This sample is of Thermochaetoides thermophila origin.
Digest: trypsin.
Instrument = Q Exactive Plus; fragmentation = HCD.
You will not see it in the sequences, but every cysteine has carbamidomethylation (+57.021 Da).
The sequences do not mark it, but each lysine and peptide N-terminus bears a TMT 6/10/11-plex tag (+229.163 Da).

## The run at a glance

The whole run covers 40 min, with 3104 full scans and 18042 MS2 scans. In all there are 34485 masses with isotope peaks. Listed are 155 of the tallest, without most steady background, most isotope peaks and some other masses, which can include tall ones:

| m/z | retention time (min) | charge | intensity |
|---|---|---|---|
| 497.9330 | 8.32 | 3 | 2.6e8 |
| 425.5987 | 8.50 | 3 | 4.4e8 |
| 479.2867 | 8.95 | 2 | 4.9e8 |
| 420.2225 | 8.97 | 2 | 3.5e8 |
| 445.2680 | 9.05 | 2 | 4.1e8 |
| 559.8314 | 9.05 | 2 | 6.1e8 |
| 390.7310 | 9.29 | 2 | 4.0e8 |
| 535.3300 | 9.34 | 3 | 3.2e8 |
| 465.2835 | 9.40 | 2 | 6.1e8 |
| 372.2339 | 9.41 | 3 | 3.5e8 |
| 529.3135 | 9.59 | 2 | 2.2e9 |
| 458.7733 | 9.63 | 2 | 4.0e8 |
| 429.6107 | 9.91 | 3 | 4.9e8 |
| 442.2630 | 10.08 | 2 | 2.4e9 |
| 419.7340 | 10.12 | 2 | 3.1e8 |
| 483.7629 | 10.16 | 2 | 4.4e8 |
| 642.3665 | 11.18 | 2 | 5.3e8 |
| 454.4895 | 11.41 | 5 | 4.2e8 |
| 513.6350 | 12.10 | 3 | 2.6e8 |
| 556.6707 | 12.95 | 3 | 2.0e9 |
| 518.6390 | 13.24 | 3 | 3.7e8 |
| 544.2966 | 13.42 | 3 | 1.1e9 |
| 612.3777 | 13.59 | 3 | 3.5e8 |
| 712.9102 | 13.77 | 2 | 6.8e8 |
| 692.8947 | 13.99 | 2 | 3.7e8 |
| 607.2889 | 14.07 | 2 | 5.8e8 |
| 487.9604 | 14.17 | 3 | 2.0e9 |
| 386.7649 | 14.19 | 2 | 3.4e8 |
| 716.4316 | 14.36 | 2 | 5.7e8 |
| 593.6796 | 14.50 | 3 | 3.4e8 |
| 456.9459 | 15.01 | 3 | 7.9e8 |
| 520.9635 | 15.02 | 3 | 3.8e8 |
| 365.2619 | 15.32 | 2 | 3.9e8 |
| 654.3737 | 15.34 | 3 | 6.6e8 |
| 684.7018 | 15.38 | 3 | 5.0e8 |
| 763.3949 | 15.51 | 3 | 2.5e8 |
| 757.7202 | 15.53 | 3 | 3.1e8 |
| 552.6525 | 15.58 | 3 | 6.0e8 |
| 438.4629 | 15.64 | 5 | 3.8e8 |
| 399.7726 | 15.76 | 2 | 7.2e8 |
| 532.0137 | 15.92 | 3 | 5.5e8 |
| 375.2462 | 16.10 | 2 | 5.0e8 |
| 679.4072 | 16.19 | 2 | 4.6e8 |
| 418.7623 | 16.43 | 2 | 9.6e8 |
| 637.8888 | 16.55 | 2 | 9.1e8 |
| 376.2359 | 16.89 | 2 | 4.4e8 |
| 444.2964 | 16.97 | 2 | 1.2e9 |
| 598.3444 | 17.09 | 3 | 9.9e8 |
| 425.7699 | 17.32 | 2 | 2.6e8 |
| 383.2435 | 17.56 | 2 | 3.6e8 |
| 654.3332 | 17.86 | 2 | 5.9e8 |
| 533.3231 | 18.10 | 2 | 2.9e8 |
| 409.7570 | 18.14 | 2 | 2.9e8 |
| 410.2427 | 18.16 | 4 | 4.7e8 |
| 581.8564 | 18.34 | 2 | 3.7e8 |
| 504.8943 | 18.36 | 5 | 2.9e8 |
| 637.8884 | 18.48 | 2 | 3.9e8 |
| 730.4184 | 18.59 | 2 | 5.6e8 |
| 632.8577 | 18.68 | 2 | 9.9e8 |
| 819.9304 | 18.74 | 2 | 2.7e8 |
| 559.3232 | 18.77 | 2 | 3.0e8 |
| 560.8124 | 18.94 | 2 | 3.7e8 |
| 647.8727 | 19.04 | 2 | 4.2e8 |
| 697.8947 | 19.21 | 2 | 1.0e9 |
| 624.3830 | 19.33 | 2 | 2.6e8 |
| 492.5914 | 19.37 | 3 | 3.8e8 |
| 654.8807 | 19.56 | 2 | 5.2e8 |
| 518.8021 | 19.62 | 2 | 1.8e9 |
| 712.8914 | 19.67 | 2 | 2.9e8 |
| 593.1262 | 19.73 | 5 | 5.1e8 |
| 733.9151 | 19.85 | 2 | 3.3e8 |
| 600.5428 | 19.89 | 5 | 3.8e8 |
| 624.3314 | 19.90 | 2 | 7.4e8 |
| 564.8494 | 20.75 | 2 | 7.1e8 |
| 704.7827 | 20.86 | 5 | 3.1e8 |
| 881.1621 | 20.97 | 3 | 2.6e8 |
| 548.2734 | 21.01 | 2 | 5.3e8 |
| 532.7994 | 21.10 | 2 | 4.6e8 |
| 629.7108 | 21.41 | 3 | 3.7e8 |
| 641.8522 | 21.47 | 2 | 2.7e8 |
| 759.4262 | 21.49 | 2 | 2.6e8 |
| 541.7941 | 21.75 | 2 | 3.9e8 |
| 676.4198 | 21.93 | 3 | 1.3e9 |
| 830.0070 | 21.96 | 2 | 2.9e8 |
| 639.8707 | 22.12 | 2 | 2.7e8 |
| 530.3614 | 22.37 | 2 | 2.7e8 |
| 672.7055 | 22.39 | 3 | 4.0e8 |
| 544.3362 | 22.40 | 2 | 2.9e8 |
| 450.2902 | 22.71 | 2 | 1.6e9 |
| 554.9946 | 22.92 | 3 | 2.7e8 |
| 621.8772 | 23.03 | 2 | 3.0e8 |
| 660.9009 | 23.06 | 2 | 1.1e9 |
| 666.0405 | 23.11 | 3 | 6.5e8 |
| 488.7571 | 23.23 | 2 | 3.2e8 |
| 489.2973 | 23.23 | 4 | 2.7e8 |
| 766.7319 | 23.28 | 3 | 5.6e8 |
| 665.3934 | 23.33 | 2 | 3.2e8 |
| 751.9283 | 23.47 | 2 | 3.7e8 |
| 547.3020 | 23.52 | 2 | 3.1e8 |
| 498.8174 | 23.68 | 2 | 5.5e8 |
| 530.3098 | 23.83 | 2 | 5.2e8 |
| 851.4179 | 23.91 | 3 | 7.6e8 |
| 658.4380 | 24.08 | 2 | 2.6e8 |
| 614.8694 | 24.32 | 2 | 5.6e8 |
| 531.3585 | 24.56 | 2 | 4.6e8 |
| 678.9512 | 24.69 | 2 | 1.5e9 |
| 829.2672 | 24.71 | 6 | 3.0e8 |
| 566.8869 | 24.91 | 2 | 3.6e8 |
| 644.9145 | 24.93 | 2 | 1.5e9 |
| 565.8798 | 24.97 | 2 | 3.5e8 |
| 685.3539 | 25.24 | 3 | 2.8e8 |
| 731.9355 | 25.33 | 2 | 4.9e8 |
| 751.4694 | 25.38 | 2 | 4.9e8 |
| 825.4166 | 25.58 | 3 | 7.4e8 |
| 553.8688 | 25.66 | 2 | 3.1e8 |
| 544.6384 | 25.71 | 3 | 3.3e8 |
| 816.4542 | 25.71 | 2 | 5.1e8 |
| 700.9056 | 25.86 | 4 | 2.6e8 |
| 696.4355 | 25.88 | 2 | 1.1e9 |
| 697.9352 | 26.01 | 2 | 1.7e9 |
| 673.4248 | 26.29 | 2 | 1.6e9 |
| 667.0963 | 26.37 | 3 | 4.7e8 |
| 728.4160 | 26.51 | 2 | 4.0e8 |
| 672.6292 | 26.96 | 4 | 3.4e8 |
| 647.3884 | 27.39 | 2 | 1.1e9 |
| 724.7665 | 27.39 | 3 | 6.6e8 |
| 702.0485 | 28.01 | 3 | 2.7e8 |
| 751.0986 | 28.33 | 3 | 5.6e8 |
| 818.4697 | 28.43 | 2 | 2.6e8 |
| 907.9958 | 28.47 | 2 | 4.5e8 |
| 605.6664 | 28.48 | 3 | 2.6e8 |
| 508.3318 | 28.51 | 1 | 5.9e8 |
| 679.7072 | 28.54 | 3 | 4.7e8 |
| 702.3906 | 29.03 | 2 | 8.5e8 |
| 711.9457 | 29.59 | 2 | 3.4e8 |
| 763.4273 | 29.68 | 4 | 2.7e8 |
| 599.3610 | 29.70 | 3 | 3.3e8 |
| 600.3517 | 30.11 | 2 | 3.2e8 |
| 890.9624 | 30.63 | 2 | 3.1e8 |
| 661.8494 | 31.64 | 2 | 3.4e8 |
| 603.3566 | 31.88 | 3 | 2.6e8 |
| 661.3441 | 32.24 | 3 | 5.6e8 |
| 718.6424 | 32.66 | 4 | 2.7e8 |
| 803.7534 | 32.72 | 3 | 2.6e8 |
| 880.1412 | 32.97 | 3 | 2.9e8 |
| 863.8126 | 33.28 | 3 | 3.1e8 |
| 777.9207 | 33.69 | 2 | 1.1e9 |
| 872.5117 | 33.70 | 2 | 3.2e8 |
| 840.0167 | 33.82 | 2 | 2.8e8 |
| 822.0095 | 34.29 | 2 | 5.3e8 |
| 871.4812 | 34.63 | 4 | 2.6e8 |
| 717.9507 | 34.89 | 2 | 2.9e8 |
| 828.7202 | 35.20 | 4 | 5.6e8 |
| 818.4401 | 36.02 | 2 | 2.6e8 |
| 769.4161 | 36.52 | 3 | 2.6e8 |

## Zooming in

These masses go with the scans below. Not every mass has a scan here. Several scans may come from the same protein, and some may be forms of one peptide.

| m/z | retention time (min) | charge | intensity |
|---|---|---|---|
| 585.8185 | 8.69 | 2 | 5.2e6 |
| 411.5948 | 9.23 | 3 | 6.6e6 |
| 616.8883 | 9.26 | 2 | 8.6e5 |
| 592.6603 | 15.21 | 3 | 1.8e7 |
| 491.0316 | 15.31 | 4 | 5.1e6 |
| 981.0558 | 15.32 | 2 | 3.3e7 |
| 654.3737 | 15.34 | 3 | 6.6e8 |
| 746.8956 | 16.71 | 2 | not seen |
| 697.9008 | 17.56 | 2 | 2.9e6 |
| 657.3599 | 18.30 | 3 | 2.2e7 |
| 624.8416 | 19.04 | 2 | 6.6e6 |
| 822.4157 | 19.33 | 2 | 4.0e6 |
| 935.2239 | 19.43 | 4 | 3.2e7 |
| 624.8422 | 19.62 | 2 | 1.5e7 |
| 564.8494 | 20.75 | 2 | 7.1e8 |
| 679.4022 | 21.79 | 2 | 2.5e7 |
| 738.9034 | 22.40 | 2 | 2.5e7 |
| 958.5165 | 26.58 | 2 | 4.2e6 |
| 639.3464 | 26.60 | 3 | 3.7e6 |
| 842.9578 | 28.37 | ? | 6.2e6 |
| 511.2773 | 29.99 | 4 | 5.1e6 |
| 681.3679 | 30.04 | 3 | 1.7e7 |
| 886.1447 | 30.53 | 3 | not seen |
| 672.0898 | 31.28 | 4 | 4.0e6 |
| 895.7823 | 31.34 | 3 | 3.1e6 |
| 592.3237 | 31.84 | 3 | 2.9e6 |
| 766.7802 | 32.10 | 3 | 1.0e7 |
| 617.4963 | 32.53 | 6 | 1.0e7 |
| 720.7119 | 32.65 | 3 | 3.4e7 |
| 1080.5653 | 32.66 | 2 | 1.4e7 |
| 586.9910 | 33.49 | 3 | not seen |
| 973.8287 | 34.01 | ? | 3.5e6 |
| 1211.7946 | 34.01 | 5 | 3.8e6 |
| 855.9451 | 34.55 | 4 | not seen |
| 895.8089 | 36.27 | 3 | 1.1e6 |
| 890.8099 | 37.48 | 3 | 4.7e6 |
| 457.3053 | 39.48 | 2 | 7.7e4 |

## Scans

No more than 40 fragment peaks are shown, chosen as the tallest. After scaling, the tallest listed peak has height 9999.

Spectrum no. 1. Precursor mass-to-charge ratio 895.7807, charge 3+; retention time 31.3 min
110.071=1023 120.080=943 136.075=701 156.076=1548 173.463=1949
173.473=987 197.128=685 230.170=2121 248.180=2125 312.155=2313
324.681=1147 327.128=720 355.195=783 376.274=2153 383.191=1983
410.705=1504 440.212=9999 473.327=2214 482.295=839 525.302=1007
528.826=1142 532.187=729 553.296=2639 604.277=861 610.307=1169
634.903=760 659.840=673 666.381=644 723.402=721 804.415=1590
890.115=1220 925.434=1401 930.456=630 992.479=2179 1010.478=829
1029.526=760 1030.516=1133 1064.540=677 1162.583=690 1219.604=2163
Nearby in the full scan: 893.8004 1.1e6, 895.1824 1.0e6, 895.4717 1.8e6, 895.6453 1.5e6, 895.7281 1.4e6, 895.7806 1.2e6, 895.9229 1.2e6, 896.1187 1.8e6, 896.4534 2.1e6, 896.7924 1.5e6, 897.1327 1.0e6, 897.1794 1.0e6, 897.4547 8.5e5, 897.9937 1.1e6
Assignments: {"y5 2+": 324.681, "y7 2+": 410.705, "y12 2+": 604.277, "b7 2+": 482.295, "b19-H2O 2+": 1010.478, "p-NH3 3+": 890.115, "imm H": 110.071, "imm Y": 136.075, "tag ion": 230.170}
Rank 1: LAGLIHELTEGDSGGAN[Deamidated]GDYRGPR 60%
Protein: DNA-directed RNA polymerase II subunit RPB3 (CTHT_0016050, G0S256, Chaetomium thermophilum), if the peptide is right

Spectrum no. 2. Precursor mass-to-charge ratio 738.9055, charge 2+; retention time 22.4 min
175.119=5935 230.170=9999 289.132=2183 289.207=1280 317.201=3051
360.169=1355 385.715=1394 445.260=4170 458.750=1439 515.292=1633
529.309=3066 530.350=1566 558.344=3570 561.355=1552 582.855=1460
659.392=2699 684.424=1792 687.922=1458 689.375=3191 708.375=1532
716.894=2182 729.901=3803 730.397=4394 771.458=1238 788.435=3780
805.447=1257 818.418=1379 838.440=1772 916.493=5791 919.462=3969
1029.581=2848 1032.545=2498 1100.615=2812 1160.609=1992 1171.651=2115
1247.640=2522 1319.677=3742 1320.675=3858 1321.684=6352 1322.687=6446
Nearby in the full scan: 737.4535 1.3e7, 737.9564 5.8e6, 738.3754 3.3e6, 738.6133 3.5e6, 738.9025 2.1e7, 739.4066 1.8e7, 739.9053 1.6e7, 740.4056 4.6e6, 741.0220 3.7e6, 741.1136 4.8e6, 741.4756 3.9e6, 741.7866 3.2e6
Assignments: {"y1": 175.119, "y6": 689.375, "y7": 818.418, "y8": 919.462, "y9": 1032.545, "y10": 1160.609, "b1": 317.201, "b2": 445.260, "b3": 558.344, "b4": 659.392, "b5": 788.435, "b6": 916.493, "b7": 1029.581, "b8": 1100.615, "b9": 1171.651, "y2-NH3": 289.132, "y3-NH3": 360.169, "a1": 289.207, "a3": 530.350, "p-H2O 2+": 729.901, "p-NH3 2+": 730.397, "tag ion": 230.170}
Rank 1: SQITEQLAAMR 99%
Protein: Eukaryotic translation initiation factor 3 subunit L (CTHT_0026930, G0S6U7, Chaetomium thermophilum)

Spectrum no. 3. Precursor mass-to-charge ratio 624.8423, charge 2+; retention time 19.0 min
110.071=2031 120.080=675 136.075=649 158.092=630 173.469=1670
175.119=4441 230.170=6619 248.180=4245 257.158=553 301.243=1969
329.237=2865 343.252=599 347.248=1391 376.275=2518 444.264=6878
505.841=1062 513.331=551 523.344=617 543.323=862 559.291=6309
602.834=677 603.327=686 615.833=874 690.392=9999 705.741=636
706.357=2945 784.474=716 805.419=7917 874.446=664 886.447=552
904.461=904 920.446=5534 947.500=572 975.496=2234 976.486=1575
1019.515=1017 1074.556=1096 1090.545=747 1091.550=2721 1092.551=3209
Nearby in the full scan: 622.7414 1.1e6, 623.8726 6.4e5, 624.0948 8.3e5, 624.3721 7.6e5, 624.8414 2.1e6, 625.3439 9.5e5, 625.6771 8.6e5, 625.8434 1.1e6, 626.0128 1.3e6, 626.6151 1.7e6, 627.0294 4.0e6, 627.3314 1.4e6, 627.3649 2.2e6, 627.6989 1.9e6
Assignments: {"y1": 175.119, "y5": 543.323, "y6": 690.392, "y7": 805.419, "y8": 920.446, "b1": 329.237, "b2": 444.264, "b3": 559.291, "b4": 706.357, "b6": 904.461, "b7": 975.496, "b8": 1074.556, "y1-NH3": 158.092, "y2-NH3": 257.158, "b6-H2O": 886.447, "a1": 301.243, "a7": 947.500, "p-H2O 2+": 615.833, "imm F": 120.080, "tag ion": 230.170}
Rank 1: VN[Deamidated]DFPTAVR 99%
Protein: Cytochrome c oxidase subunit 6, mitochondrial (CTHT_0028390, G0S7J7, Chaetomium thermophilum)

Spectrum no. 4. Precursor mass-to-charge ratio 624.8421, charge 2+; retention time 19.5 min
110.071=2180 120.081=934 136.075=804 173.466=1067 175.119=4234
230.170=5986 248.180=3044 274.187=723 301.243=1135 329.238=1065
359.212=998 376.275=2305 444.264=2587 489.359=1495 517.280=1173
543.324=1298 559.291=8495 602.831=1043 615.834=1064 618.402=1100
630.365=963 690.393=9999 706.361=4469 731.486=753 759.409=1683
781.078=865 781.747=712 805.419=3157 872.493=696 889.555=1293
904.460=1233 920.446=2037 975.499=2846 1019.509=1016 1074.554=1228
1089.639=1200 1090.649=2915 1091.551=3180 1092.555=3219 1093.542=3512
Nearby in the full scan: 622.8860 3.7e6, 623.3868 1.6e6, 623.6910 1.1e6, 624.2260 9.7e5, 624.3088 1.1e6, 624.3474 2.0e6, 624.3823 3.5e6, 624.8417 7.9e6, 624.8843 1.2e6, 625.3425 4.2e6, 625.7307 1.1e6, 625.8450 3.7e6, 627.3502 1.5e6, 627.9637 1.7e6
Same precursor as scan 3. Recurring here: scan 3's b4, b6, b7, y1, y5, y6, y7 and y8.
Assignments: {"y1": 175.119, "y2": 274.187, "y5": 543.324, "y6": 690.393, "y7": 805.419, "y8": 920.446, "b1": 329.238, "b2": 444.264, "b3": 559.291, "b4": 706.361, "b6": 904.460, "b7": 975.499, "a1": 301.243, "p-H2O 2+": 615.834, "imm F": 120.081, "tag ion": 230.170}
Rank 1: VN[Deamidated]DFPTAVR 99%
Protein: Cytochrome c oxidase subunit 6, mitochondrial (CTHT_0028390, G0S7J7, Chaetomium thermophilum)

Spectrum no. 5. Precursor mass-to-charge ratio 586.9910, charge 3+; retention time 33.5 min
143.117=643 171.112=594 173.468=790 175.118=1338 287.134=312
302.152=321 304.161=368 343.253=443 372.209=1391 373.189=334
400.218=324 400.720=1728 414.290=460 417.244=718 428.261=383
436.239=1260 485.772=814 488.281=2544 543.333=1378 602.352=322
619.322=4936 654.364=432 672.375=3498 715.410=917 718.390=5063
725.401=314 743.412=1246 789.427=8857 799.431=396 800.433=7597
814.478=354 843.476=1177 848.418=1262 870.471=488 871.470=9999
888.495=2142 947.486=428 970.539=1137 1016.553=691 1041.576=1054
Assignments: {"y1": 175.118, "y2": 304.161, "y3": 417.244, "y4": 488.281, "y5": 619.322, "y6": 718.390, "y7": 789.427, "y8": 888.495, "y10": 1016.553, "b1": 343.253, "b2": 414.290, "b3": 543.333, "b4": 672.375, "b5": 743.412, "b6": 800.433, "b7": 871.470, "b8": 970.539, "b9": 1041.576, "y2-NH3": 287.134, "y3-NH3": 400.218, "y8-NH3 2+": 436.239, "b4-H2O": 654.364, "b5-H2O": 725.401, "a7": 843.476, "internal-AV-CO": 143.117, "internal-AV": 171.112, "internal-AVM": 302.152, "internal-AVMA": 373.189}
Rank 1: IAEEAGAVAVMALER 99%
Protein: pyridoxal 5'-phosphate synthase (glutamine hydrolyzing) (CTHT_0037170, G0S7V9, Chaetomium thermophilum)

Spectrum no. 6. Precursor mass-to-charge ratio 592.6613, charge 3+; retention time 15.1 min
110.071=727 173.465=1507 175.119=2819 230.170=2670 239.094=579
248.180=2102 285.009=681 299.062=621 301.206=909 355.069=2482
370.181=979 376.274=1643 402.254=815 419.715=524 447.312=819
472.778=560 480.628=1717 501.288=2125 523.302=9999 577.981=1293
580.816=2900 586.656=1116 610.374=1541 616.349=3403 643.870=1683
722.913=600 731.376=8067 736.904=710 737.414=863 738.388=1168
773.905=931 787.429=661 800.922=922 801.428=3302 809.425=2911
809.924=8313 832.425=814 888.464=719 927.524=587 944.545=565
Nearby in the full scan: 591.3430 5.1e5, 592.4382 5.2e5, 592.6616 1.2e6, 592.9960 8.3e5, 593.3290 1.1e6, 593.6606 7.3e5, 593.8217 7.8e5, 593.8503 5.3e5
Assignments: no assignments
Rank 1: no reliable match

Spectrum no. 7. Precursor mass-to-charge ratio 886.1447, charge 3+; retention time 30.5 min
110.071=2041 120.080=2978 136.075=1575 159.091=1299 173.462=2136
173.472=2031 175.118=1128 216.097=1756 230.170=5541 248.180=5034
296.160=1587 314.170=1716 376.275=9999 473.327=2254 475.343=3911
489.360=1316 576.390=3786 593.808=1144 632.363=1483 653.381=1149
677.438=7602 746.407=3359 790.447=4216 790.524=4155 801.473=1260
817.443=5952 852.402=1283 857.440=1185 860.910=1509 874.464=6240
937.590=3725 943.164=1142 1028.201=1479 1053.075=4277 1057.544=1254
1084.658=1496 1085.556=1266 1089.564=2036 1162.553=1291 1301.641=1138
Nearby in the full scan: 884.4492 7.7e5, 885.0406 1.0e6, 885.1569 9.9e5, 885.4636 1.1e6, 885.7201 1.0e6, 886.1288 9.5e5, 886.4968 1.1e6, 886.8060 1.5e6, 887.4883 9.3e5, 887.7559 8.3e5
Assignments: {"y1": 376.275, "y2": 475.343, "y3": 576.390, "y4": 677.438, "y5": 790.524, "y6": 937.590, "y7": 1084.658, "b4": 632.363, "b5": 746.407, "b6": 817.443, "b7": 874.464, "b9": 1085.556, "b7-NH3": 857.440, "internal-NT": 216.097, "imm F": 120.080, "tag ion": 230.170}
Rank 1: LSMANAGPNTNGSQFFITTVK 99%
Protein: Peptidyl-prolyl cis-trans isomerase (CTHT_0055370, G0SBZ8, Chaetomium thermophilum)

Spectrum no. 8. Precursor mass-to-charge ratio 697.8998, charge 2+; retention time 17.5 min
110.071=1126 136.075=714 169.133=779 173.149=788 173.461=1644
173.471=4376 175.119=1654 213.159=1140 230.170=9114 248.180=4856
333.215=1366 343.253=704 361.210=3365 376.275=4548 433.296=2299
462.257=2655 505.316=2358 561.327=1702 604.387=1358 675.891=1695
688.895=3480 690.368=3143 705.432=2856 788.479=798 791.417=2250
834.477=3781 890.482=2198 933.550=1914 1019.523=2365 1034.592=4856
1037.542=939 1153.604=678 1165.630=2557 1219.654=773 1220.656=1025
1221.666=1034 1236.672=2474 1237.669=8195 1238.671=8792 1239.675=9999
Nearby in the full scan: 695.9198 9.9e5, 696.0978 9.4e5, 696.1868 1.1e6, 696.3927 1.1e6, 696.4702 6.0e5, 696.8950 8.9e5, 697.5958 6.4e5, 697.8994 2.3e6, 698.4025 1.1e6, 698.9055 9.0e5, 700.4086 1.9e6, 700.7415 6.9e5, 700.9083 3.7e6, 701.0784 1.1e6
Assignments: {"y1": 376.275, "y2": 505.316, "y3": 604.387, "y4": 705.432, "y5": 834.477, "y6": 933.550, "y7": 1034.592, "b1": 361.210, "b2": 462.257, "b3": 561.327, "b4": 690.368, "b5": 791.417, "b6": 890.482, "b7": 1019.523, "a1": 333.215, "p-H2O 2+": 688.895, "tag ion": 230.170}
Rank 1: MTVETVEK 99%
Protein: TOG domain-containing protein (CTHT_0003510, G0RZM7, Chaetomium thermophilum)

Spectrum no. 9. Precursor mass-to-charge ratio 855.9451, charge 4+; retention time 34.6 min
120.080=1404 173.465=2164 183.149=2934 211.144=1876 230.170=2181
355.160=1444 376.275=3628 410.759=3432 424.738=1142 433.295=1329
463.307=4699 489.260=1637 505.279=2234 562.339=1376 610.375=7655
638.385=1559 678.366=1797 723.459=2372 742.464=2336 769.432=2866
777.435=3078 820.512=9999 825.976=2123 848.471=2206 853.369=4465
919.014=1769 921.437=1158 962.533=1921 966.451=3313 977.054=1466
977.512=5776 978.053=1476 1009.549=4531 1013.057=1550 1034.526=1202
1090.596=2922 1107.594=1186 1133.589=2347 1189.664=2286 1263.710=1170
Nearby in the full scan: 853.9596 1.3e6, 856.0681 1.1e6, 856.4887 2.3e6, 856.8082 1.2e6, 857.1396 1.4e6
Assignments: {"y1": 376.275, "y2": 433.295, "y3": 562.339, "y7 2+": 638.385, "y9 2+": 769.432, "y10 2+": 825.976, "y11 2+": 919.014, "y12 2+": 962.533, "y13 2+": 1013.057, "b5": 853.369, "b6": 966.451, "imm F": 120.080, "tag ion": 230.170}
Rank 1: AYDCNIIESTTSWLFDKNEIEGK 99%
Protein: Putative curved DNA-binding protein (CTHT_0023380, G0S4S7, Chaetomium thermophilum)

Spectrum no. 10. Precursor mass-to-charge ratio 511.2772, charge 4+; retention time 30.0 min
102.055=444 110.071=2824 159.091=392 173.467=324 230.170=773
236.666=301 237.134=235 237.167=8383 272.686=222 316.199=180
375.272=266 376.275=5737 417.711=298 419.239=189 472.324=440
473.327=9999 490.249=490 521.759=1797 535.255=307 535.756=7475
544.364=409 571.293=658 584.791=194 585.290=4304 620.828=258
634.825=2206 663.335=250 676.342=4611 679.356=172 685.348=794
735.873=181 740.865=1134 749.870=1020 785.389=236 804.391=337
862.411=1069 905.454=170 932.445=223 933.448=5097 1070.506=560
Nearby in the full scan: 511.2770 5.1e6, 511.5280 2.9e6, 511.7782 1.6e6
Assignments: {"y1": 376.275, "y2": 473.327, "y2 2+": 237.167, "y3": 544.364, "y3 2+": 272.686, "b2": 490.249, "b4": 862.411, "b5": 933.448, "b6": 1070.506, "b6 2+": 535.756, "b7 2+": 585.290, "b8 2+": 634.825, "b9 2+": 685.348, "b10 2+": 749.870, "b11 2+": 785.389, "b10-H2O 2+": 740.865, "a5": 905.454, "internal-HV": 237.134, "imm E": 102.055, "imm H": 110.071, "imm W": 159.091, "tag ion": 230.170}
Rank 1: MEWWAHVVTEAPK 99%
Protein: Nuclear movement protein nudC (CTHT_0060780, G0SF47, Chaetomium thermophilum)

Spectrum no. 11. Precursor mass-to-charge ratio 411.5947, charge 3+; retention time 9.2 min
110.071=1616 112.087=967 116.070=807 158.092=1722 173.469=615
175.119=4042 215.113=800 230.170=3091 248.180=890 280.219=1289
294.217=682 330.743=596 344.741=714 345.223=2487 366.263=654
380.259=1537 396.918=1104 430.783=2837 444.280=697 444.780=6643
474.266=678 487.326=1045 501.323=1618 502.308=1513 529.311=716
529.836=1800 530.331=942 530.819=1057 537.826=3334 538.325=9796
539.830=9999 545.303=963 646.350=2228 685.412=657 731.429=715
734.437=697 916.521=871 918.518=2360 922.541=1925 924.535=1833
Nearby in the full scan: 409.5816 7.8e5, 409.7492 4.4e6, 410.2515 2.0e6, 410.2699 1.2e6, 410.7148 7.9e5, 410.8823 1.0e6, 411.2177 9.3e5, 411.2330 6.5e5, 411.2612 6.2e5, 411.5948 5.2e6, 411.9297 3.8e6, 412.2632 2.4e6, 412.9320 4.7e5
Assignments: {"y1": 175.119, "y3": 345.223, "y4": 474.266, "y5": 545.303, "y6": 646.350, "b1 2+": 294.217, "b2 2+": 344.741, "b3 2+": 380.259, "b4 2+": 444.780, "b5 2+": 501.323, "b6 2+": 529.836, "y1-NH3": 158.092, "y2-NH3": 215.113, "imm R-NH3": 112.087, "tag ion": 230.170}
Rank 1: KTAELGR 99%
Protein: pyridoxal 5'-phosphate synthase (glutamine hydrolyzing) (CTHT_0037170, G0S7V9, Chaetomium thermophilum)

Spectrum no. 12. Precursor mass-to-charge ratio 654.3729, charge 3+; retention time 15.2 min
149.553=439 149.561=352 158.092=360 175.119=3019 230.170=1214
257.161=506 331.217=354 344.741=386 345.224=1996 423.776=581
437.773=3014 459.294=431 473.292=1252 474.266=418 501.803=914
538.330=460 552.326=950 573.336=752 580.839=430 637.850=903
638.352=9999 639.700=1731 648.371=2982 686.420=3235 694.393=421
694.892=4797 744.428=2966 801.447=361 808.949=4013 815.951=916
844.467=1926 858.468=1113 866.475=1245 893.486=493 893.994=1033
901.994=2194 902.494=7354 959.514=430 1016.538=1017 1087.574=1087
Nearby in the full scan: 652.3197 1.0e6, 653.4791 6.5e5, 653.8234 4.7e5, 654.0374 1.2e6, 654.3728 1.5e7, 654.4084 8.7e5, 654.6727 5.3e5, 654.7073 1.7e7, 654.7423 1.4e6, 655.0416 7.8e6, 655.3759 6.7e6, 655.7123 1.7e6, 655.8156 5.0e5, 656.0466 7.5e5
Assignments: {"y1": 175.119, "y3": 345.224, "y4": 474.266, "y5": 573.336, "y6": 686.420, "y7": 801.447, "y8": 858.468, "y9": 959.514, "y10": 1016.538, "y11": 1087.574, "y14 2+": 815.951, "b1": 331.217, "b2 2+": 344.741, "b4 2+": 437.773, "b5 2+": 473.292, "b6 2+": 501.803, "b7 2+": 552.326, "b8 2+": 580.839, "b9 2+": 638.352, "b10 2+": 694.892, "b11 2+": 744.428, "b12 2+": 808.949, "b13 2+": 844.467, "b14 2+": 893.994, "y1-NH3": 158.092, "y2-NH3": 257.161, "p-H2O 3+": 648.371, "tag ion": 230.170}
Rank 1: TKGEAGTGDIVEAVR 99%
Protein: pyridoxal 5'-phosphate synthase (glutamine hydrolyzing) (CTHT_0037170, G0S7V9, Chaetomium thermophilum)

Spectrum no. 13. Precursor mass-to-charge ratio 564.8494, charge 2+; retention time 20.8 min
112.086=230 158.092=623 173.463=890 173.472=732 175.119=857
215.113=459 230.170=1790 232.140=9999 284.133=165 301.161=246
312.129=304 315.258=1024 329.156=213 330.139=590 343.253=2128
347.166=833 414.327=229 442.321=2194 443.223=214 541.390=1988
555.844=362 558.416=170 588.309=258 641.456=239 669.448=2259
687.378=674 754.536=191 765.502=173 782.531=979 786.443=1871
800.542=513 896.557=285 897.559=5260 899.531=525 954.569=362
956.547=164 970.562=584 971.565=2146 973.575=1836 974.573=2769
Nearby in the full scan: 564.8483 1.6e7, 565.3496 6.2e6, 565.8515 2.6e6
Assignments: {"y1": 175.119, "y5": 588.309, "y6": 687.378, "y7": 786.443, "b1": 343.253, "b2": 442.321, "b3": 541.390, "y1-NH3": 158.092, "a1": 315.258, "a2": 414.327, "p-H2O 2+": 555.844, "imm R-NH3": 112.086, "tag ion": 230.170}
Rank 1: LVVDIGQR 50%
Protein: Carrier domain-containing protein (CTHT_0020310, G0S3A6, Chaetomium thermophilum), if the peptide is right

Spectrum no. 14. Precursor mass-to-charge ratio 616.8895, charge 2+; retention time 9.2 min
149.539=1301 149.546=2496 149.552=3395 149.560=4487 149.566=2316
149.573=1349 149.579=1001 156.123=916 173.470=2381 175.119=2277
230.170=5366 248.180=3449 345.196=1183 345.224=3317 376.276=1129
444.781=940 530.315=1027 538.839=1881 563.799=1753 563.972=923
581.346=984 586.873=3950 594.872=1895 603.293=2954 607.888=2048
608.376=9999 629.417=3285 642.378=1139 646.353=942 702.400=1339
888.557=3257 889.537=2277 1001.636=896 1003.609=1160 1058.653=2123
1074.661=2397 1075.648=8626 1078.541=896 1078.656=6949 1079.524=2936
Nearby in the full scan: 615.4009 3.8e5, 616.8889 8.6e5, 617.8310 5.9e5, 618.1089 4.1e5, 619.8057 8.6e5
Same neutral mass as scan 11, at another charge and at about the same time. Recurring here: that scan's b4 2+, y1, y3 and y6.
Assignments: {"y1": 175.119, "y3": 345.224, "y6": 646.353, "b4": 888.557, "b4 2+": 444.781, "b5": 1001.636, "b6": 1058.653, "p-H2O 2+": 607.888, "p-NH3 2+": 608.376, "tag ion": 230.170}
Rank 1: KTAELGR 85%
Protein: pyridoxal 5'-phosphate synthase (glutamine hydrolyzing) (CTHT_0037170, G0S7V9, Chaetomium thermophilum)

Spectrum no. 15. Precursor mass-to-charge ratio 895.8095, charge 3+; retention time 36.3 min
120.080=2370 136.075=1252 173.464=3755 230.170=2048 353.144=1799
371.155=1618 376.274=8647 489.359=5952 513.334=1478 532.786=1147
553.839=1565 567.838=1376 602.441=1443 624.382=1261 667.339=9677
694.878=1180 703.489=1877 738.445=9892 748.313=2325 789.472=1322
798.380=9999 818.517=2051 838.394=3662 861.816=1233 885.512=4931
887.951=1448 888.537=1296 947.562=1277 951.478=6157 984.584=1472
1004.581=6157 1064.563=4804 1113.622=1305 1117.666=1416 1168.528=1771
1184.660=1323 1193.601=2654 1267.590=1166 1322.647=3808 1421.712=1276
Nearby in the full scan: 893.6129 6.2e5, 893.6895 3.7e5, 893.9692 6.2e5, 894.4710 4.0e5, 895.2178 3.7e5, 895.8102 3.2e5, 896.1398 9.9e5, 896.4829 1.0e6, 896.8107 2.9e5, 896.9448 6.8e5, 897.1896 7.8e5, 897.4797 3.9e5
Assignments: {"y1": 376.274, "y2": 489.359, "y3": 602.441, "y4": 703.489, "y5": 818.517, "y6": 947.562, "y7": 1004.581, "y8": 1117.666, "b5": 838.394, "b6": 951.478, "b7": 1064.563, "b8": 1193.601, "b9": 1322.647, "b10": 1421.712, "imm Y": 136.075, "tag ion": 230.170}
Rank 1: LGYCDLIEEVM[Oxidation]IGEDTLIK 99%
Protein: T-complex protein 1 subunit beta (CTHT_0000220, G0RXS5, Chaetomium thermophilum)

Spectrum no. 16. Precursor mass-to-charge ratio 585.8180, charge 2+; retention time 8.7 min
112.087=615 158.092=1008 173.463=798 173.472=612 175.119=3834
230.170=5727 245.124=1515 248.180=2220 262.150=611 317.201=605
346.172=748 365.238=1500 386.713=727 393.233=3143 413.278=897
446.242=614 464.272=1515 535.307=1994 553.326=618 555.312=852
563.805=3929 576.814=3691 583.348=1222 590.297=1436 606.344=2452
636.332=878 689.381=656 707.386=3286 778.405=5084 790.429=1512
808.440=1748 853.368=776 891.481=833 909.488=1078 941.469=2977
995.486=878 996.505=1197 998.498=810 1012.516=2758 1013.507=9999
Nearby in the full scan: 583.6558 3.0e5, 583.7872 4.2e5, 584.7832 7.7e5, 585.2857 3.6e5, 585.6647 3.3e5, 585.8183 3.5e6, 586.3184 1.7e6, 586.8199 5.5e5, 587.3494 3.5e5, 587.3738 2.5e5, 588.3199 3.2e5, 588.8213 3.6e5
Assignments: {"y1": 175.119, "y2": 262.150, "y6": 636.332, "y8": 778.405, "b1": 393.233, "b2": 464.272, "b3": 535.307, "b4": 606.344, "b5": 707.386, "b6": 808.440, "b7": 909.488, "y1-NH3": 158.092, "y2-NH3": 245.124, "y3-NH3": 346.172, "b5-H2O": 689.381, "b6-H2O": 790.429, "b7-H2O": 891.481, "a1": 365.238, "p-H2O 2+": 576.814, "imm R-NH3": 112.087, "tag ion": 230.170}
Rank 1: YAAATTTSR 99%
Protein: Chitobiosyldiphosphodolichol beta-mannosyltransferase (CTHT_0035300, G0S6R2, Chaetomium thermophilum)

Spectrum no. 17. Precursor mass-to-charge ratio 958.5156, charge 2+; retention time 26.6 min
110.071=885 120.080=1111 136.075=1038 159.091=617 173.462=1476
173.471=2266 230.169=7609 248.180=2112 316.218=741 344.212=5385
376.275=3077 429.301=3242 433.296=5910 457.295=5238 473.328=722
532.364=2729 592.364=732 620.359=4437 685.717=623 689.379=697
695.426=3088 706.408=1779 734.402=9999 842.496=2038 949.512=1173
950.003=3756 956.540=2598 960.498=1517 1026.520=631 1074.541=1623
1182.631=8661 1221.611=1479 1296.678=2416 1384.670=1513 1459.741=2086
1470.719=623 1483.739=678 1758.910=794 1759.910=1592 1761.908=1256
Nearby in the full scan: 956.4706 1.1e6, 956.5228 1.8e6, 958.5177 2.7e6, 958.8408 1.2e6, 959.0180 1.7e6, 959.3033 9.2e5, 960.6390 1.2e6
Assignments: {"y1": 376.275, "y2": 433.296, "y3": 532.364, "y4": 695.426, "y5": 842.496, "y6": 956.540, "y8": 1182.631, "y9": 1296.678, "y10": 1459.741, "b1": 344.212, "b2": 457.295, "b3": 620.359, "b4": 734.402, "b6": 960.498, "b7": 1074.541, "b8": 1221.611, "b9": 1384.670, "b10": 1483.739, "a1": 316.218, "a2": 429.301, "a3": 592.364, "a4": 706.408, "p-H2O 2+": 949.512, "p-NH3 2+": 950.003, "imm F": 120.080, "imm Y": 136.075, "tag ion": 230.169}
Rank 1: NIYNPENFYVGK 99%
Protein: Tubulin gamma chain (CTHT_0046010, G0S9I5, Chaetomium thermophilum)

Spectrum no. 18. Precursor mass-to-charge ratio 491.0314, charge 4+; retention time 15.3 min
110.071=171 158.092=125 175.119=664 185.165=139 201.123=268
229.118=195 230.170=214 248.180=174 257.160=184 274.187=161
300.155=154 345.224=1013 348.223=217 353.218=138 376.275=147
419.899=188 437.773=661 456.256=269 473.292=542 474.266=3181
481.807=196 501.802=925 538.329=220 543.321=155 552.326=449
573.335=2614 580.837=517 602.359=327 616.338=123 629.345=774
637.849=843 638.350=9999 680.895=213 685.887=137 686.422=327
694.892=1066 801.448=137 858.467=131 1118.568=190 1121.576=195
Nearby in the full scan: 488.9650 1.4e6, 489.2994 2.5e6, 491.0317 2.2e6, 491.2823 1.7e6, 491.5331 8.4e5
Same neutral mass as scan 12, at another charge and at about the same time. Shared peaks include that scan's b10 2+, y1, y3, y4, y5, y6, y7 and y8.
Assignments: {"y1": 175.119, "y2": 274.187, "y3": 345.224, "y4": 474.266, "y5": 573.335, "y6": 686.422, "y7": 801.448, "y8": 858.467, "b4 2+": 437.773, "b5 2+": 473.292, "b6 2+": 501.802, "b7 2+": 552.326, "b8 2+": 580.837, "b9 2+": 638.350, "b10 2+": 694.892, "y1-NH3": 158.092, "y2-NH3": 257.160, "y4-H2O": 456.256, "b7-H2O 2+": 543.321, "b9-H2O 2+": 629.345, "b10-H2O 2+": 685.887, "internal-DI-CO": 201.123, "internal-DI": 229.118, "internal-VEA": 300.155, "tag ion": 230.170}
Rank 1: TKGEAGTGDIVEAVR 99%
Protein: pyridoxal 5'-phosphate synthase (glutamine hydrolyzing) (CTHT_0037170, G0S7V9, Chaetomium thermophilum)

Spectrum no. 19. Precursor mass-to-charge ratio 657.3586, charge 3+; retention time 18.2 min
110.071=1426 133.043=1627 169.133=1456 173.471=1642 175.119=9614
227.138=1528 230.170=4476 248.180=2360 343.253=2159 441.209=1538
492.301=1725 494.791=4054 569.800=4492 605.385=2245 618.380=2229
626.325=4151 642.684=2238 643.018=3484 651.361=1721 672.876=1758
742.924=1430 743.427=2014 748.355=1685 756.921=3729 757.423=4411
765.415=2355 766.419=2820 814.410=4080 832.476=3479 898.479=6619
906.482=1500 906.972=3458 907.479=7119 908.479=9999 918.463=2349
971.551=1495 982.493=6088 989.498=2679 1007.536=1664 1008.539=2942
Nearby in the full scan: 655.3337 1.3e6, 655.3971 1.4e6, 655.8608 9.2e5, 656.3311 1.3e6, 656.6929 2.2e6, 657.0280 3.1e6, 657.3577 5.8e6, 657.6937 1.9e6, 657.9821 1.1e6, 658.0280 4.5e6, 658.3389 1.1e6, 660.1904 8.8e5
Assignments: {"y1": 175.119, "y6": 626.325, "y8": 814.410, "y10": 982.493, "y11 2+": 569.800, "b1": 343.253, "b3": 618.380, "b5": 832.476, "b6 2+": 494.791, "b10 2+": 672.876, "b12 2+": 756.921, "b15 2+": 898.479, "y4-NH3": 441.209, "b6-NH3": 971.551, "p-H2O 3+": 651.361, "tag ion": 230.170, "b12 2+ iso1": 757.423}
Rank 1: LFQVDRPASTPAPADR 99%
Protein: GPI ethanolamine phosphate transferase 1 (CTHT_0034050, G0S637, Chaetomium thermophilum)

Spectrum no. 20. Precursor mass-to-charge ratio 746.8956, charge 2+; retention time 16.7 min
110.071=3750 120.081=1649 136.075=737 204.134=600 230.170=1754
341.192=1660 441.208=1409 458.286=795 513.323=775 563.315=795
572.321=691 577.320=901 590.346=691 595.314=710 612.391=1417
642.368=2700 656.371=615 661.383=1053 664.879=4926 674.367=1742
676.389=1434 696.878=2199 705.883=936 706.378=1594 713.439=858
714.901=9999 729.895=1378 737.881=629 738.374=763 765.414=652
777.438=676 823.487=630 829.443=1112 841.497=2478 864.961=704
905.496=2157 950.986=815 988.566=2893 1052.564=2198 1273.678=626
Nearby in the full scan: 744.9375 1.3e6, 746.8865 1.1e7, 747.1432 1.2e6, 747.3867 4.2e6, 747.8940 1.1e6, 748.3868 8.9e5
Assignments: {"y5": 577.320, "b4-NH3": 642.368, "p-CH4SO 2+": 714.901, "tag ion": 230.170}
Rank 1: SQITEQLAAM[Oxidation]R 60%
Protein: Eukaryotic translation initiation factor 3 subunit L (CTHT_0026930, G0S6U7, Chaetomium thermophilum), if the peptide is right

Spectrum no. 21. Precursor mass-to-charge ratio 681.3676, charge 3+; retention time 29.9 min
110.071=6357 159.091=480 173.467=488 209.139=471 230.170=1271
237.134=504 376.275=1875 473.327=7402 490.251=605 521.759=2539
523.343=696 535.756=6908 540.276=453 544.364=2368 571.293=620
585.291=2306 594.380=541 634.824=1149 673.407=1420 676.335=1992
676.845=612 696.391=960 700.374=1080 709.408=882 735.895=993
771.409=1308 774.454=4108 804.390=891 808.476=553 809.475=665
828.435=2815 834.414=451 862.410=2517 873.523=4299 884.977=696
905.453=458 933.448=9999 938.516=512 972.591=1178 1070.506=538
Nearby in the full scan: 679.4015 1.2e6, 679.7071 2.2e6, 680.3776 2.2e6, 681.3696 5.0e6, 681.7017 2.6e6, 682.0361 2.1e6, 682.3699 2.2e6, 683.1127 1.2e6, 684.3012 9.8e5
Same neutral mass as scan 10, at another charge and at about the same time. The peaks in common include scan 10's b5, b6, b6 2+, b7 2+, b8 2+, y1, y2 and y3.
Assignments: {"y1": 376.275, "y2": 473.327, "y3": 544.364, "y4": 673.407, "y5": 774.454, "y6": 873.523, "y7": 972.591, "b2": 490.251, "b3": 676.335, "b4": 862.410, "b5": 933.448, "b6": 1070.506, "b6 2+": 535.756, "b7 2+": 585.291, "b8 2+": 634.824, "a4": 834.414, "a5": 905.453, "internal-HV-CO": 209.139, "internal-HV": 237.134, "imm H": 110.071, "imm W": 159.091, "tag ion": 230.170}
Rank 1: MEWWAHVVTEAPK 99%
Protein: Nuclear movement protein nudC (CTHT_0060780, G0SF47, Chaetomium thermophilum)

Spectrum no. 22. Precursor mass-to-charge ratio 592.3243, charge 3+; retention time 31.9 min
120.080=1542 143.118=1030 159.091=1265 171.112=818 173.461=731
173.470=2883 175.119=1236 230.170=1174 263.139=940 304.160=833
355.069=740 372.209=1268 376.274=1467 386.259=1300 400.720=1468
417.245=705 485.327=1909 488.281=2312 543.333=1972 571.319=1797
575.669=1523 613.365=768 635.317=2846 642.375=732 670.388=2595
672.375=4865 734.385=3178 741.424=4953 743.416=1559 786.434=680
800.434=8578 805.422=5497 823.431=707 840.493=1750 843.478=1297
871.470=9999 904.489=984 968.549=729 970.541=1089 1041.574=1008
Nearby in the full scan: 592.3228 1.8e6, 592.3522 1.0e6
Against scan 5, the neutral mass is about 16.00 Da heavier. Recurring here: that scan's b6, b7, b8, b9, y1, y2, y3 and y4. Shifted by that mass: scan 5's y5 to 635.317, y6 to 734.385, y7 to 805.422, y8 to 904.489.
Assignments: {"y1": 175.119, "y2": 304.160, "y3": 417.245, "y4": 488.281, "y5": 635.317, "y6": 734.385, "y7": 805.422, "y8": 904.489, "b3": 543.333, "b4": 672.375, "b5": 743.416, "b6": 800.434, "b7": 871.470, "b8": 970.541, "b9": 1041.574, "y5-CH4SO": 571.319, "y6-CH4SO": 670.388, "y7-CH4SO": 741.424, "y8-CH4SO": 840.493, "y10-CH4SO": 968.549, "a7": 843.478, "internal-AV-CO": 143.118, "internal-AV": 171.112, "tag ion": 230.170}
Rank 1: IAEEAGAVAVM[Oxidation]ALER 99%
Protein: pyridoxal 5'-phosphate synthase (glutamine hydrolyzing) (CTHT_0037170, G0S7V9, Chaetomium thermophilum)

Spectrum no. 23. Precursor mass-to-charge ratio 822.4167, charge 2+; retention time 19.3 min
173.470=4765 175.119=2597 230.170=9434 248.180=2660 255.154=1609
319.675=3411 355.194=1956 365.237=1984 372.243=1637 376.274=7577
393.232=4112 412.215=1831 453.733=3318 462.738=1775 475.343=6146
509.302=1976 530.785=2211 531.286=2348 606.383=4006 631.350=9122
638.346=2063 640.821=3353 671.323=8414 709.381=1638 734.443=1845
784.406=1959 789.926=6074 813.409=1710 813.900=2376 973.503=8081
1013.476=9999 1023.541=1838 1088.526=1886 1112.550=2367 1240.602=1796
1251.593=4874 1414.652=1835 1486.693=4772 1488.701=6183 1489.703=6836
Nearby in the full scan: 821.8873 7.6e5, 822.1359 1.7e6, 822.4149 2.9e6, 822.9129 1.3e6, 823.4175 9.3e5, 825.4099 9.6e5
Assignments: {"y1": 175.119, "y6": 631.350, "y9": 973.503, "y10": 1088.526, "y11": 1251.593, "b1": 393.232, "b3": 671.323, "b4": 784.406, "b6": 1013.476, "b7": 1112.550, "b8": 1240.602, "a1": 365.237, "p-H2O 2+": 813.409, "p-NH3 2+": 813.900, "tag ion": 230.170}
Rank 1: YYDLNDVQGTAR 99%
Protein: Mannan polymerase II complex ANP1 subunit-like protein (CTHT_0033960, G0S628, Chaetomium thermophilum)

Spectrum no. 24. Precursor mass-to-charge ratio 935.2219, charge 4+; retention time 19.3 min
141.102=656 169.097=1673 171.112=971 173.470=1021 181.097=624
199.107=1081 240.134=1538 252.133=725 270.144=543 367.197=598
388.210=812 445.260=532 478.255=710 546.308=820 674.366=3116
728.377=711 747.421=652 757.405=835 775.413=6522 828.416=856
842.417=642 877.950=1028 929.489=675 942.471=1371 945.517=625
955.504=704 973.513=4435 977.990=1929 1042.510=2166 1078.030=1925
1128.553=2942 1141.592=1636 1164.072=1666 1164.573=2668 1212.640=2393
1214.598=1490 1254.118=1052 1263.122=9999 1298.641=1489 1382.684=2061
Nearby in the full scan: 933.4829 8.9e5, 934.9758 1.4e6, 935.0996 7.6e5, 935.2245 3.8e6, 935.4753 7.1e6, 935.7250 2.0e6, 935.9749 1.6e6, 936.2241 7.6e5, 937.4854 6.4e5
Assignments: no assignments
Rank 1: unidentified

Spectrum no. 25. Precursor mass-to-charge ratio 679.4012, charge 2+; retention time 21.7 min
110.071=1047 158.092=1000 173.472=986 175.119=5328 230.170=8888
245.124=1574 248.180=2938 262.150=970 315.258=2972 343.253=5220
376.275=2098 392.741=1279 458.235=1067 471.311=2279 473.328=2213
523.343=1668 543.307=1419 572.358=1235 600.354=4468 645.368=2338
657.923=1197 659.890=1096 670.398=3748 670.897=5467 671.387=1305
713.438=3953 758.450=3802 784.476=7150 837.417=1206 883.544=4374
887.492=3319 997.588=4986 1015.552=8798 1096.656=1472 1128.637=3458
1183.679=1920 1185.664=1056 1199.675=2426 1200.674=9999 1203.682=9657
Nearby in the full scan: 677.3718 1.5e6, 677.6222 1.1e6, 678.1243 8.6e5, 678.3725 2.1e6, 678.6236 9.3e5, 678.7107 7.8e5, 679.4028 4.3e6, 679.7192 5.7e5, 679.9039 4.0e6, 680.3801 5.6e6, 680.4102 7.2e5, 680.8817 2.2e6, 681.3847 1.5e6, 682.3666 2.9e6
Assignments: {"y1": 175.119, "y2": 262.150, "y6": 645.368, "y7": 758.450, "y8": 887.492, "y9": 1015.552, "b1": 343.253, "b2": 471.311, "b3": 600.354, "b4": 713.438, "b5": 784.476, "b6": 883.544, "b7": 997.588, "b8": 1096.656, "b9": 1183.679, "y1-NH3": 158.092, "y2-NH3": 245.124, "y4-NH3": 458.235, "a1": 315.258, "a3": 572.358, "p-H2O 2+": 670.398, "tag ion": 230.170, "p-H2O 2+ iso1": 670.897}
Rank 1: LQEIAVNVSR 99%
Protein: COP9 signalosome complex subunit 5 (CTHT_0026970, G0S6V1, Chaetomium thermophilum)

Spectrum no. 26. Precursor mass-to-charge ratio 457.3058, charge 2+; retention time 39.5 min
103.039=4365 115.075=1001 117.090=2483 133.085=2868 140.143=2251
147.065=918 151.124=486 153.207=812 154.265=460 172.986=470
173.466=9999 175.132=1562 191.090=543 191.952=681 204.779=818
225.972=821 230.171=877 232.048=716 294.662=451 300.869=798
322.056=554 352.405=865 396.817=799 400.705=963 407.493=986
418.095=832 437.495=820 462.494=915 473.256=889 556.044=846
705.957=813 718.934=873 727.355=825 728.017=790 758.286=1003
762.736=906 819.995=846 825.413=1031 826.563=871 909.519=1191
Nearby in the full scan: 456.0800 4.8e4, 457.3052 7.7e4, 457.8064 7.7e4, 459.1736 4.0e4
Assignments: no assignments
Rank 1: no confident match

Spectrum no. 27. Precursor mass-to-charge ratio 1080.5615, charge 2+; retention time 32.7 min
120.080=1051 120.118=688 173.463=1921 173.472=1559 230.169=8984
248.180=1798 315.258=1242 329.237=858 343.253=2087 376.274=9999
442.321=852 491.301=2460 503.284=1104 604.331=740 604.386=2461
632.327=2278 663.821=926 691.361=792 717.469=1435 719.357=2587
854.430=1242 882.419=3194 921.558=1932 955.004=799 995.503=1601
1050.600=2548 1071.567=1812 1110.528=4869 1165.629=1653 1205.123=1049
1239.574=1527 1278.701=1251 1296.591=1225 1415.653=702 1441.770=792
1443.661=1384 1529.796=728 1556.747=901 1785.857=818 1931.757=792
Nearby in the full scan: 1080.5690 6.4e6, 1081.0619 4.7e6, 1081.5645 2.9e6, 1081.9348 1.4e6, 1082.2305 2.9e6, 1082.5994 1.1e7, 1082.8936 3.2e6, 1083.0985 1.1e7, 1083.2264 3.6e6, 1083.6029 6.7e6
Assignments: {"y1": 376.274, "y2": 491.301, "y3": 604.386, "y4": 717.469, "y6": 921.558, "y7": 1050.600, "y8": 1165.629, "y9": 1278.701, "y10": 1441.770, "b1": 343.253, "b2": 503.284, "b3": 632.327, "b4": 719.357, "b5": 882.419, "b6": 995.503, "b7": 1110.528, "b8": 1239.574, "b9": 1296.591, "b10": 1443.661, "b11": 1556.747, "a1": 315.258, "a3": 604.331, "a4": 691.361, "a5": 854.430, "p-H2O 2+": 1071.567, "imm F": 120.080, "tag ion": 230.169}
Rank 1: LCESYLDEGFILDK 99%
Protein: T-complex protein 1 subunit beta (CTHT_0000220, G0RXS5, Chaetomium thermophilum)

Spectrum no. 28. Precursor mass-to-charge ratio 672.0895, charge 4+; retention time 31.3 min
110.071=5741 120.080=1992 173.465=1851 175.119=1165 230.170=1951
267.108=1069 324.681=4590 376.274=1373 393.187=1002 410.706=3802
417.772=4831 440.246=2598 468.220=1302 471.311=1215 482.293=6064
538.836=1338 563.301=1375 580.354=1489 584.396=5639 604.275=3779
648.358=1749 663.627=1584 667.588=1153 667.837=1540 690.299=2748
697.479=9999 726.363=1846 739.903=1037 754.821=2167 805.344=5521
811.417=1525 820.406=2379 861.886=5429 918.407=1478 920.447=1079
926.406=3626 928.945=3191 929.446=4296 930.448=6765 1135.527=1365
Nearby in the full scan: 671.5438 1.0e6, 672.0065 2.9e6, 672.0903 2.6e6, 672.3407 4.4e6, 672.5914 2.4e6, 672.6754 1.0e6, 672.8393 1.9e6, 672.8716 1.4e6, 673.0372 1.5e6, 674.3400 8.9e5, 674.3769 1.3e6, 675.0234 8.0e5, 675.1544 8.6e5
Assignments: {"y1": 175.119, "y5": 648.358, "y5 2+": 324.681, "y7": 820.406, "y7 2+": 410.706, "y8 2+": 468.220, "y12 2+": 604.275, "y14 2+": 690.299, "y15 2+": 754.821, "y16 2+": 805.344, "y17 2+": 861.886, "y18 2+": 926.406, "y19 3+": 663.627, "b3": 471.311, "b4": 584.396, "b5": 697.479, "b6 2+": 417.772, "b7 2+": 482.293, "b8 2+": 538.836, "b12 2+": 739.903, "y8-NH3": 918.407, "b9-H2O 2+": 580.354, "p-H2O 4+": 667.588, "p-NH3 4+": 667.837, "internal-HE": 267.108, "imm H": 110.071, "tag ion": 230.170}
Rank 1: LAGLIHELTEGDSGGAN[Deamidated]GDYRGPR 99%
Protein: DNA-directed RNA polymerase II subunit RPB3 (CTHT_0016050, G0S256, Chaetomium thermophilum)

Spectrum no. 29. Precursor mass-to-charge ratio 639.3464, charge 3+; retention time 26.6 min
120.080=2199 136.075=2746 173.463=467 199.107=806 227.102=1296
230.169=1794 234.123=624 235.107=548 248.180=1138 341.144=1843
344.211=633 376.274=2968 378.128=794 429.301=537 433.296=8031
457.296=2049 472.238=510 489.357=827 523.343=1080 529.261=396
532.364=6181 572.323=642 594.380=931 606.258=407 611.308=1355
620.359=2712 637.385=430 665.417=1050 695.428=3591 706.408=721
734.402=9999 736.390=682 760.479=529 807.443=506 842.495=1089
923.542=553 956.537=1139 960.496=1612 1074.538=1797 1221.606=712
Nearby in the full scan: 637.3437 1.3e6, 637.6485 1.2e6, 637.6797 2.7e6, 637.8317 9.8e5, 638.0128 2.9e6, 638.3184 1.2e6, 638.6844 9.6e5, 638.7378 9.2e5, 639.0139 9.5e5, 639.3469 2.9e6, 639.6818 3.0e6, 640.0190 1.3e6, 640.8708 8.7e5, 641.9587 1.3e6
The same neutral mass as scan 17, in a different charge state and at about the same time. Shared peaks include scan 17's b7, b8, y1, y2, y3, y4, y5 and y6.
Assignments: {"y1": 376.274, "y2": 433.296, "y3": 532.364, "y4": 695.428, "y5": 842.495, "y6": 956.537, "b1": 344.211, "b2": 457.296, "b3": 620.359, "b4": 734.402, "b6": 960.496, "b7": 1074.538, "b8": 1221.606, "a2": 429.301, "a4": 706.408, "internal-PE-CO": 199.107, "internal-PE": 227.102, "internal-NPE": 341.144, "imm F": 120.080, "imm Y": 136.075, "tag ion": 230.169}
Rank 1: NIYNPENFYVGK 99%
Protein: Tubulin gamma chain (CTHT_0046010, G0S9I5, Chaetomium thermophilum)

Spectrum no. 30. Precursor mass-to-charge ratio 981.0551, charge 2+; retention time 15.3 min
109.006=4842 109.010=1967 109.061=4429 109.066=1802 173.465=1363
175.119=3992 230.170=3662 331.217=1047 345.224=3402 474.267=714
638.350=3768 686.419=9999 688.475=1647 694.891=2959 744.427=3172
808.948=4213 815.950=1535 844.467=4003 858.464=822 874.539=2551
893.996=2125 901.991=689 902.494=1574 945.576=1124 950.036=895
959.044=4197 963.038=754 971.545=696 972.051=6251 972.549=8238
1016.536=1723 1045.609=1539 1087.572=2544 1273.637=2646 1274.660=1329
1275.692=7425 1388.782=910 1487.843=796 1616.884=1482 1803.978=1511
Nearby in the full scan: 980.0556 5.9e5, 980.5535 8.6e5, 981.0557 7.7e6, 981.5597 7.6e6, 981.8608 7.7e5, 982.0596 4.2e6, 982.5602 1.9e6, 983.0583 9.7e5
Same neutral mass as scan 18, at another charge and at about the same time. The peaks in common include scan 18's b9 2+, b10 2+, y1, y3, y4, y6 and y8.
Assignments: {"y1": 175.119, "y3": 345.224, "y4": 474.267, "y6": 686.419, "y8": 858.464, "y10": 1016.536, "y11": 1087.572, "y13": 1273.637, "y14 2+": 815.950, "b1": 331.217, "b2": 688.475, "b4": 874.539, "b5": 945.576, "b9": 1275.692, "b9 2+": 638.350, "b10": 1388.782, "b10 2+": 694.891, "b11": 1487.843, "b11 2+": 744.427, "b12": 1616.884, "b12 2+": 808.948, "b13 2+": 844.467, "b14 2+": 893.996, "p-H2O 2+": 972.051, "p-NH3 2+": 972.549, "tag ion": 230.170}
Rank 1: TKGEAGTGDIVEAVR 99%
Protein: pyridoxal 5'-phosphate synthase (glutamine hydrolyzing) (CTHT_0037170, G0S7V9, Chaetomium thermophilum)

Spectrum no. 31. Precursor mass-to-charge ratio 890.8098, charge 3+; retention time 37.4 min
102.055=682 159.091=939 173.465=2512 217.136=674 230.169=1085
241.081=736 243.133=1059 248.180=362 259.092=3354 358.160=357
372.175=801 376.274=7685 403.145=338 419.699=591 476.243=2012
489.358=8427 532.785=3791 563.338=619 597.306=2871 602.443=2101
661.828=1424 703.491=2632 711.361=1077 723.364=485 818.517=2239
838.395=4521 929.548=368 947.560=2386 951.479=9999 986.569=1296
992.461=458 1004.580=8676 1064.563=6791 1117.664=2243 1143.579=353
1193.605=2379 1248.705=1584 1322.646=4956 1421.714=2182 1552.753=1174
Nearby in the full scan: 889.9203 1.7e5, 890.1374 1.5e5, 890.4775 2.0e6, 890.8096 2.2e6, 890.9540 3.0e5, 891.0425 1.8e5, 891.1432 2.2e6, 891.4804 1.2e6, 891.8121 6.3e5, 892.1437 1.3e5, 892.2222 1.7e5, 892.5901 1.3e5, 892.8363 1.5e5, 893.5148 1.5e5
Assignments: {"y1": 376.274, "y2": 489.358, "y3": 602.443, "y4": 703.491, "y5": 818.517, "y6": 947.560, "y7": 1004.580, "y8": 1117.664, "y9": 1248.705, "b3": 563.338, "b4": 723.364, "b5": 838.395, "b6": 951.479, "b7": 1064.563, "b8": 1193.605, "b9": 1322.646, "b10": 1421.714, "b11": 1552.753, "y6-H2O": 929.548, "y7-H2O": 986.569, "internal-EE-H2O": 241.081, "internal-IE": 243.133, "internal-EE": 259.092, "internal-EEV": 358.160, "internal-IEE": 372.175, "internal-GEDT": 403.145, "imm E": 102.055, "tag ion": 230.169}
Rank 1: LGYCDLIEEVMIGEDTLIK via the M+1 peak 99%
Protein: T-complex protein 1 subunit beta (CTHT_0000220, G0RXS5, Chaetomium thermophilum)

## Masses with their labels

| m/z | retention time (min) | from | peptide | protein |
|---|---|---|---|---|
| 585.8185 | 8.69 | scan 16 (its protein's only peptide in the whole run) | YAAATTTSR | Chitobiosyldiphosphodolichol beta-mannosyltransferase (G0S6R2) (rests on one peptide) |
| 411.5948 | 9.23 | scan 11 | KTAELGR | pyridoxal 5'-phosphate synthase (glutamine hydrolyzing) (G0S7V9) |
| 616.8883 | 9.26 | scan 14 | KTAELGR | pyridoxal 5'-phosphate synthase (glutamine hydrolyzing) (G0S7V9) |
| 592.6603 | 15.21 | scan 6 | unlabelled | - |
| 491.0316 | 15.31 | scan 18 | TKGEAGTGDIVEAVR | pyridoxal 5'-phosphate synthase (glutamine hydrolyzing) (G0S7V9) |
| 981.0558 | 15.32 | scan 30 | TKGEAGTGDIVEAVR | pyridoxal 5'-phosphate synthase (glutamine hydrolyzing) (G0S7V9) |
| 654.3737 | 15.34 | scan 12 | TKGEAGTGDIVEAVR | pyridoxal 5'-phosphate synthase (glutamine hydrolyzing) (G0S7V9) |
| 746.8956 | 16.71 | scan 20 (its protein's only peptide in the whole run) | SQITEQLAAM[Oxidation]R (uncertain) | Eukaryotic translation initiation factor 3 subunit L (G0S6U7), if the peptide is right (rests on one peptide) |
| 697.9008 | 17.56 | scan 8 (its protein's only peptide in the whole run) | MTVETVEK | TOG domain-containing protein (G0RZM7) (rests on one peptide) |
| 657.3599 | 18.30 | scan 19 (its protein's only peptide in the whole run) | LFQVDRPASTPAPADR | GPI ethanolamine phosphate transferase 1 (G0S637) (rests on one peptide) |
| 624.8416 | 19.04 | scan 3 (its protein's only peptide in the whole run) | VN[Deamidated]DFPTAVR | Cytochrome c oxidase subunit 6, mitochondrial (G0S7J7) (rests on one peptide) |
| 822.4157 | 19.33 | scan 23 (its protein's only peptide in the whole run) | YYDLNDVQGTAR | Mannan polymerase II complex ANP1 subunit-like protein (G0S628) (rests on one peptide) |
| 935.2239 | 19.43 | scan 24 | unlabelled | - |
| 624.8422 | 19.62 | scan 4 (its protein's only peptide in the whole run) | VN[Deamidated]DFPTAVR | Cytochrome c oxidase subunit 6, mitochondrial (G0S7J7) (rests on one peptide) |
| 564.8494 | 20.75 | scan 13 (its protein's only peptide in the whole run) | LVVDIGQR (only a guess) | Carrier domain-containing protein (G0S3A6), if the peptide is right (rests on one peptide) |
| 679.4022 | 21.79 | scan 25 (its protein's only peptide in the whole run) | LQEIAVNVSR | COP9 signalosome complex subunit 5 (G0S6V1) (rests on one peptide) |
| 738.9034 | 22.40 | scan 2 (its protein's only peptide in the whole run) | SQITEQLAAMR | Eukaryotic translation initiation factor 3 subunit L (G0S6U7) (rests on one peptide) |
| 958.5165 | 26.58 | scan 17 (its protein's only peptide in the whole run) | NIYNPENFYVGK | Tubulin gamma chain (G0S9I5) (rests on one peptide) |
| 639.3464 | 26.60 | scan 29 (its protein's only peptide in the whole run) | NIYNPENFYVGK | Tubulin gamma chain (G0S9I5) (rests on one peptide) |
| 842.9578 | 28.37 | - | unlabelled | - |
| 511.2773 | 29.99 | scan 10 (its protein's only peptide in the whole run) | MEWWAHVVTEAPK | Nuclear movement protein nudC (G0SF47) (rests on one peptide) |
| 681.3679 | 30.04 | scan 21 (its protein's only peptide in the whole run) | MEWWAHVVTEAPK | Nuclear movement protein nudC (G0SF47) (rests on one peptide) |
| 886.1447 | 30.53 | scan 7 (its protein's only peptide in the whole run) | LSMANAGPNTNGSQFFITTVK | Peptidyl-prolyl cis-trans isomerase (G0SBZ8) (rests on one peptide) |
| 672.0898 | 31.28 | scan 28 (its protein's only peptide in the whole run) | LAGLIHELTEGDSGGAN[Deamidated]GDYRGPR | DNA-directed RNA polymerase II subunit RPB3 (G0S256) (rests on one peptide) |
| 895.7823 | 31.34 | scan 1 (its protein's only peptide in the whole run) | LAGLIHELTEGDSGGAN[Deamidated]GDYRGPR (uncertain) | DNA-directed RNA polymerase II subunit RPB3 (G0S256), if the peptide is right (rests on one peptide) |
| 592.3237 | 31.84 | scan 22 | IAEEAGAVAVM[Oxidation]ALER | pyridoxal 5'-phosphate synthase (glutamine hydrolyzing) (G0S7V9) |
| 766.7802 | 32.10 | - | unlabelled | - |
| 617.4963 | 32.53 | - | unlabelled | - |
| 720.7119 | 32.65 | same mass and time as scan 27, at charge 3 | LCESYLDEGFILDK | T-complex protein 1 subunit beta (G0RXS5) |
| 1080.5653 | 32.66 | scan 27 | LCESYLDEGFILDK | T-complex protein 1 subunit beta (G0RXS5) |
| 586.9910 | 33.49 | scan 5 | IAEEAGAVAVMALER | pyridoxal 5'-phosphate synthase (glutamine hydrolyzing) (G0S7V9) |
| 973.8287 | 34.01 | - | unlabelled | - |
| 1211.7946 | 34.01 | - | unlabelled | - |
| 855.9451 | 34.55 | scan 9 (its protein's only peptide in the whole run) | AYDCNIIESTTSWLFDKNEIEGK | Putative curved DNA-binding protein (G0S4S7) (rests on one peptide) |
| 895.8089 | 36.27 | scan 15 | LGYCDLIEEVM[Oxidation]IGEDTLIK | T-complex protein 1 subunit beta (G0RXS5) |
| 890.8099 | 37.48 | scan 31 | LGYCDLIEEVMIGEDTLIK via the M+1 peak | T-complex protein 1 subunit beta (G0RXS5) |
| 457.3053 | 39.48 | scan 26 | unlabelled | - |

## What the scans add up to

- Scans 5, 11, 12, 14, 18, 22 and 30: 3 peptides of pyridoxal 5'-phosphate synthase (glutamine hydrolyzing) (CTHT_0037170, G0S7V9, Chaetomium thermophilum). These scans cover residues 43-57, 158-172 and 212-218 of its 312 residues.
- Scans 15, 27 and 31: 2 peptides of T-complex protein 1 subunit beta (CTHT_0000220, G0RXS5, Chaetomium thermophilum). These scans cover residues 206-219 and 340-358 of its 530 residues.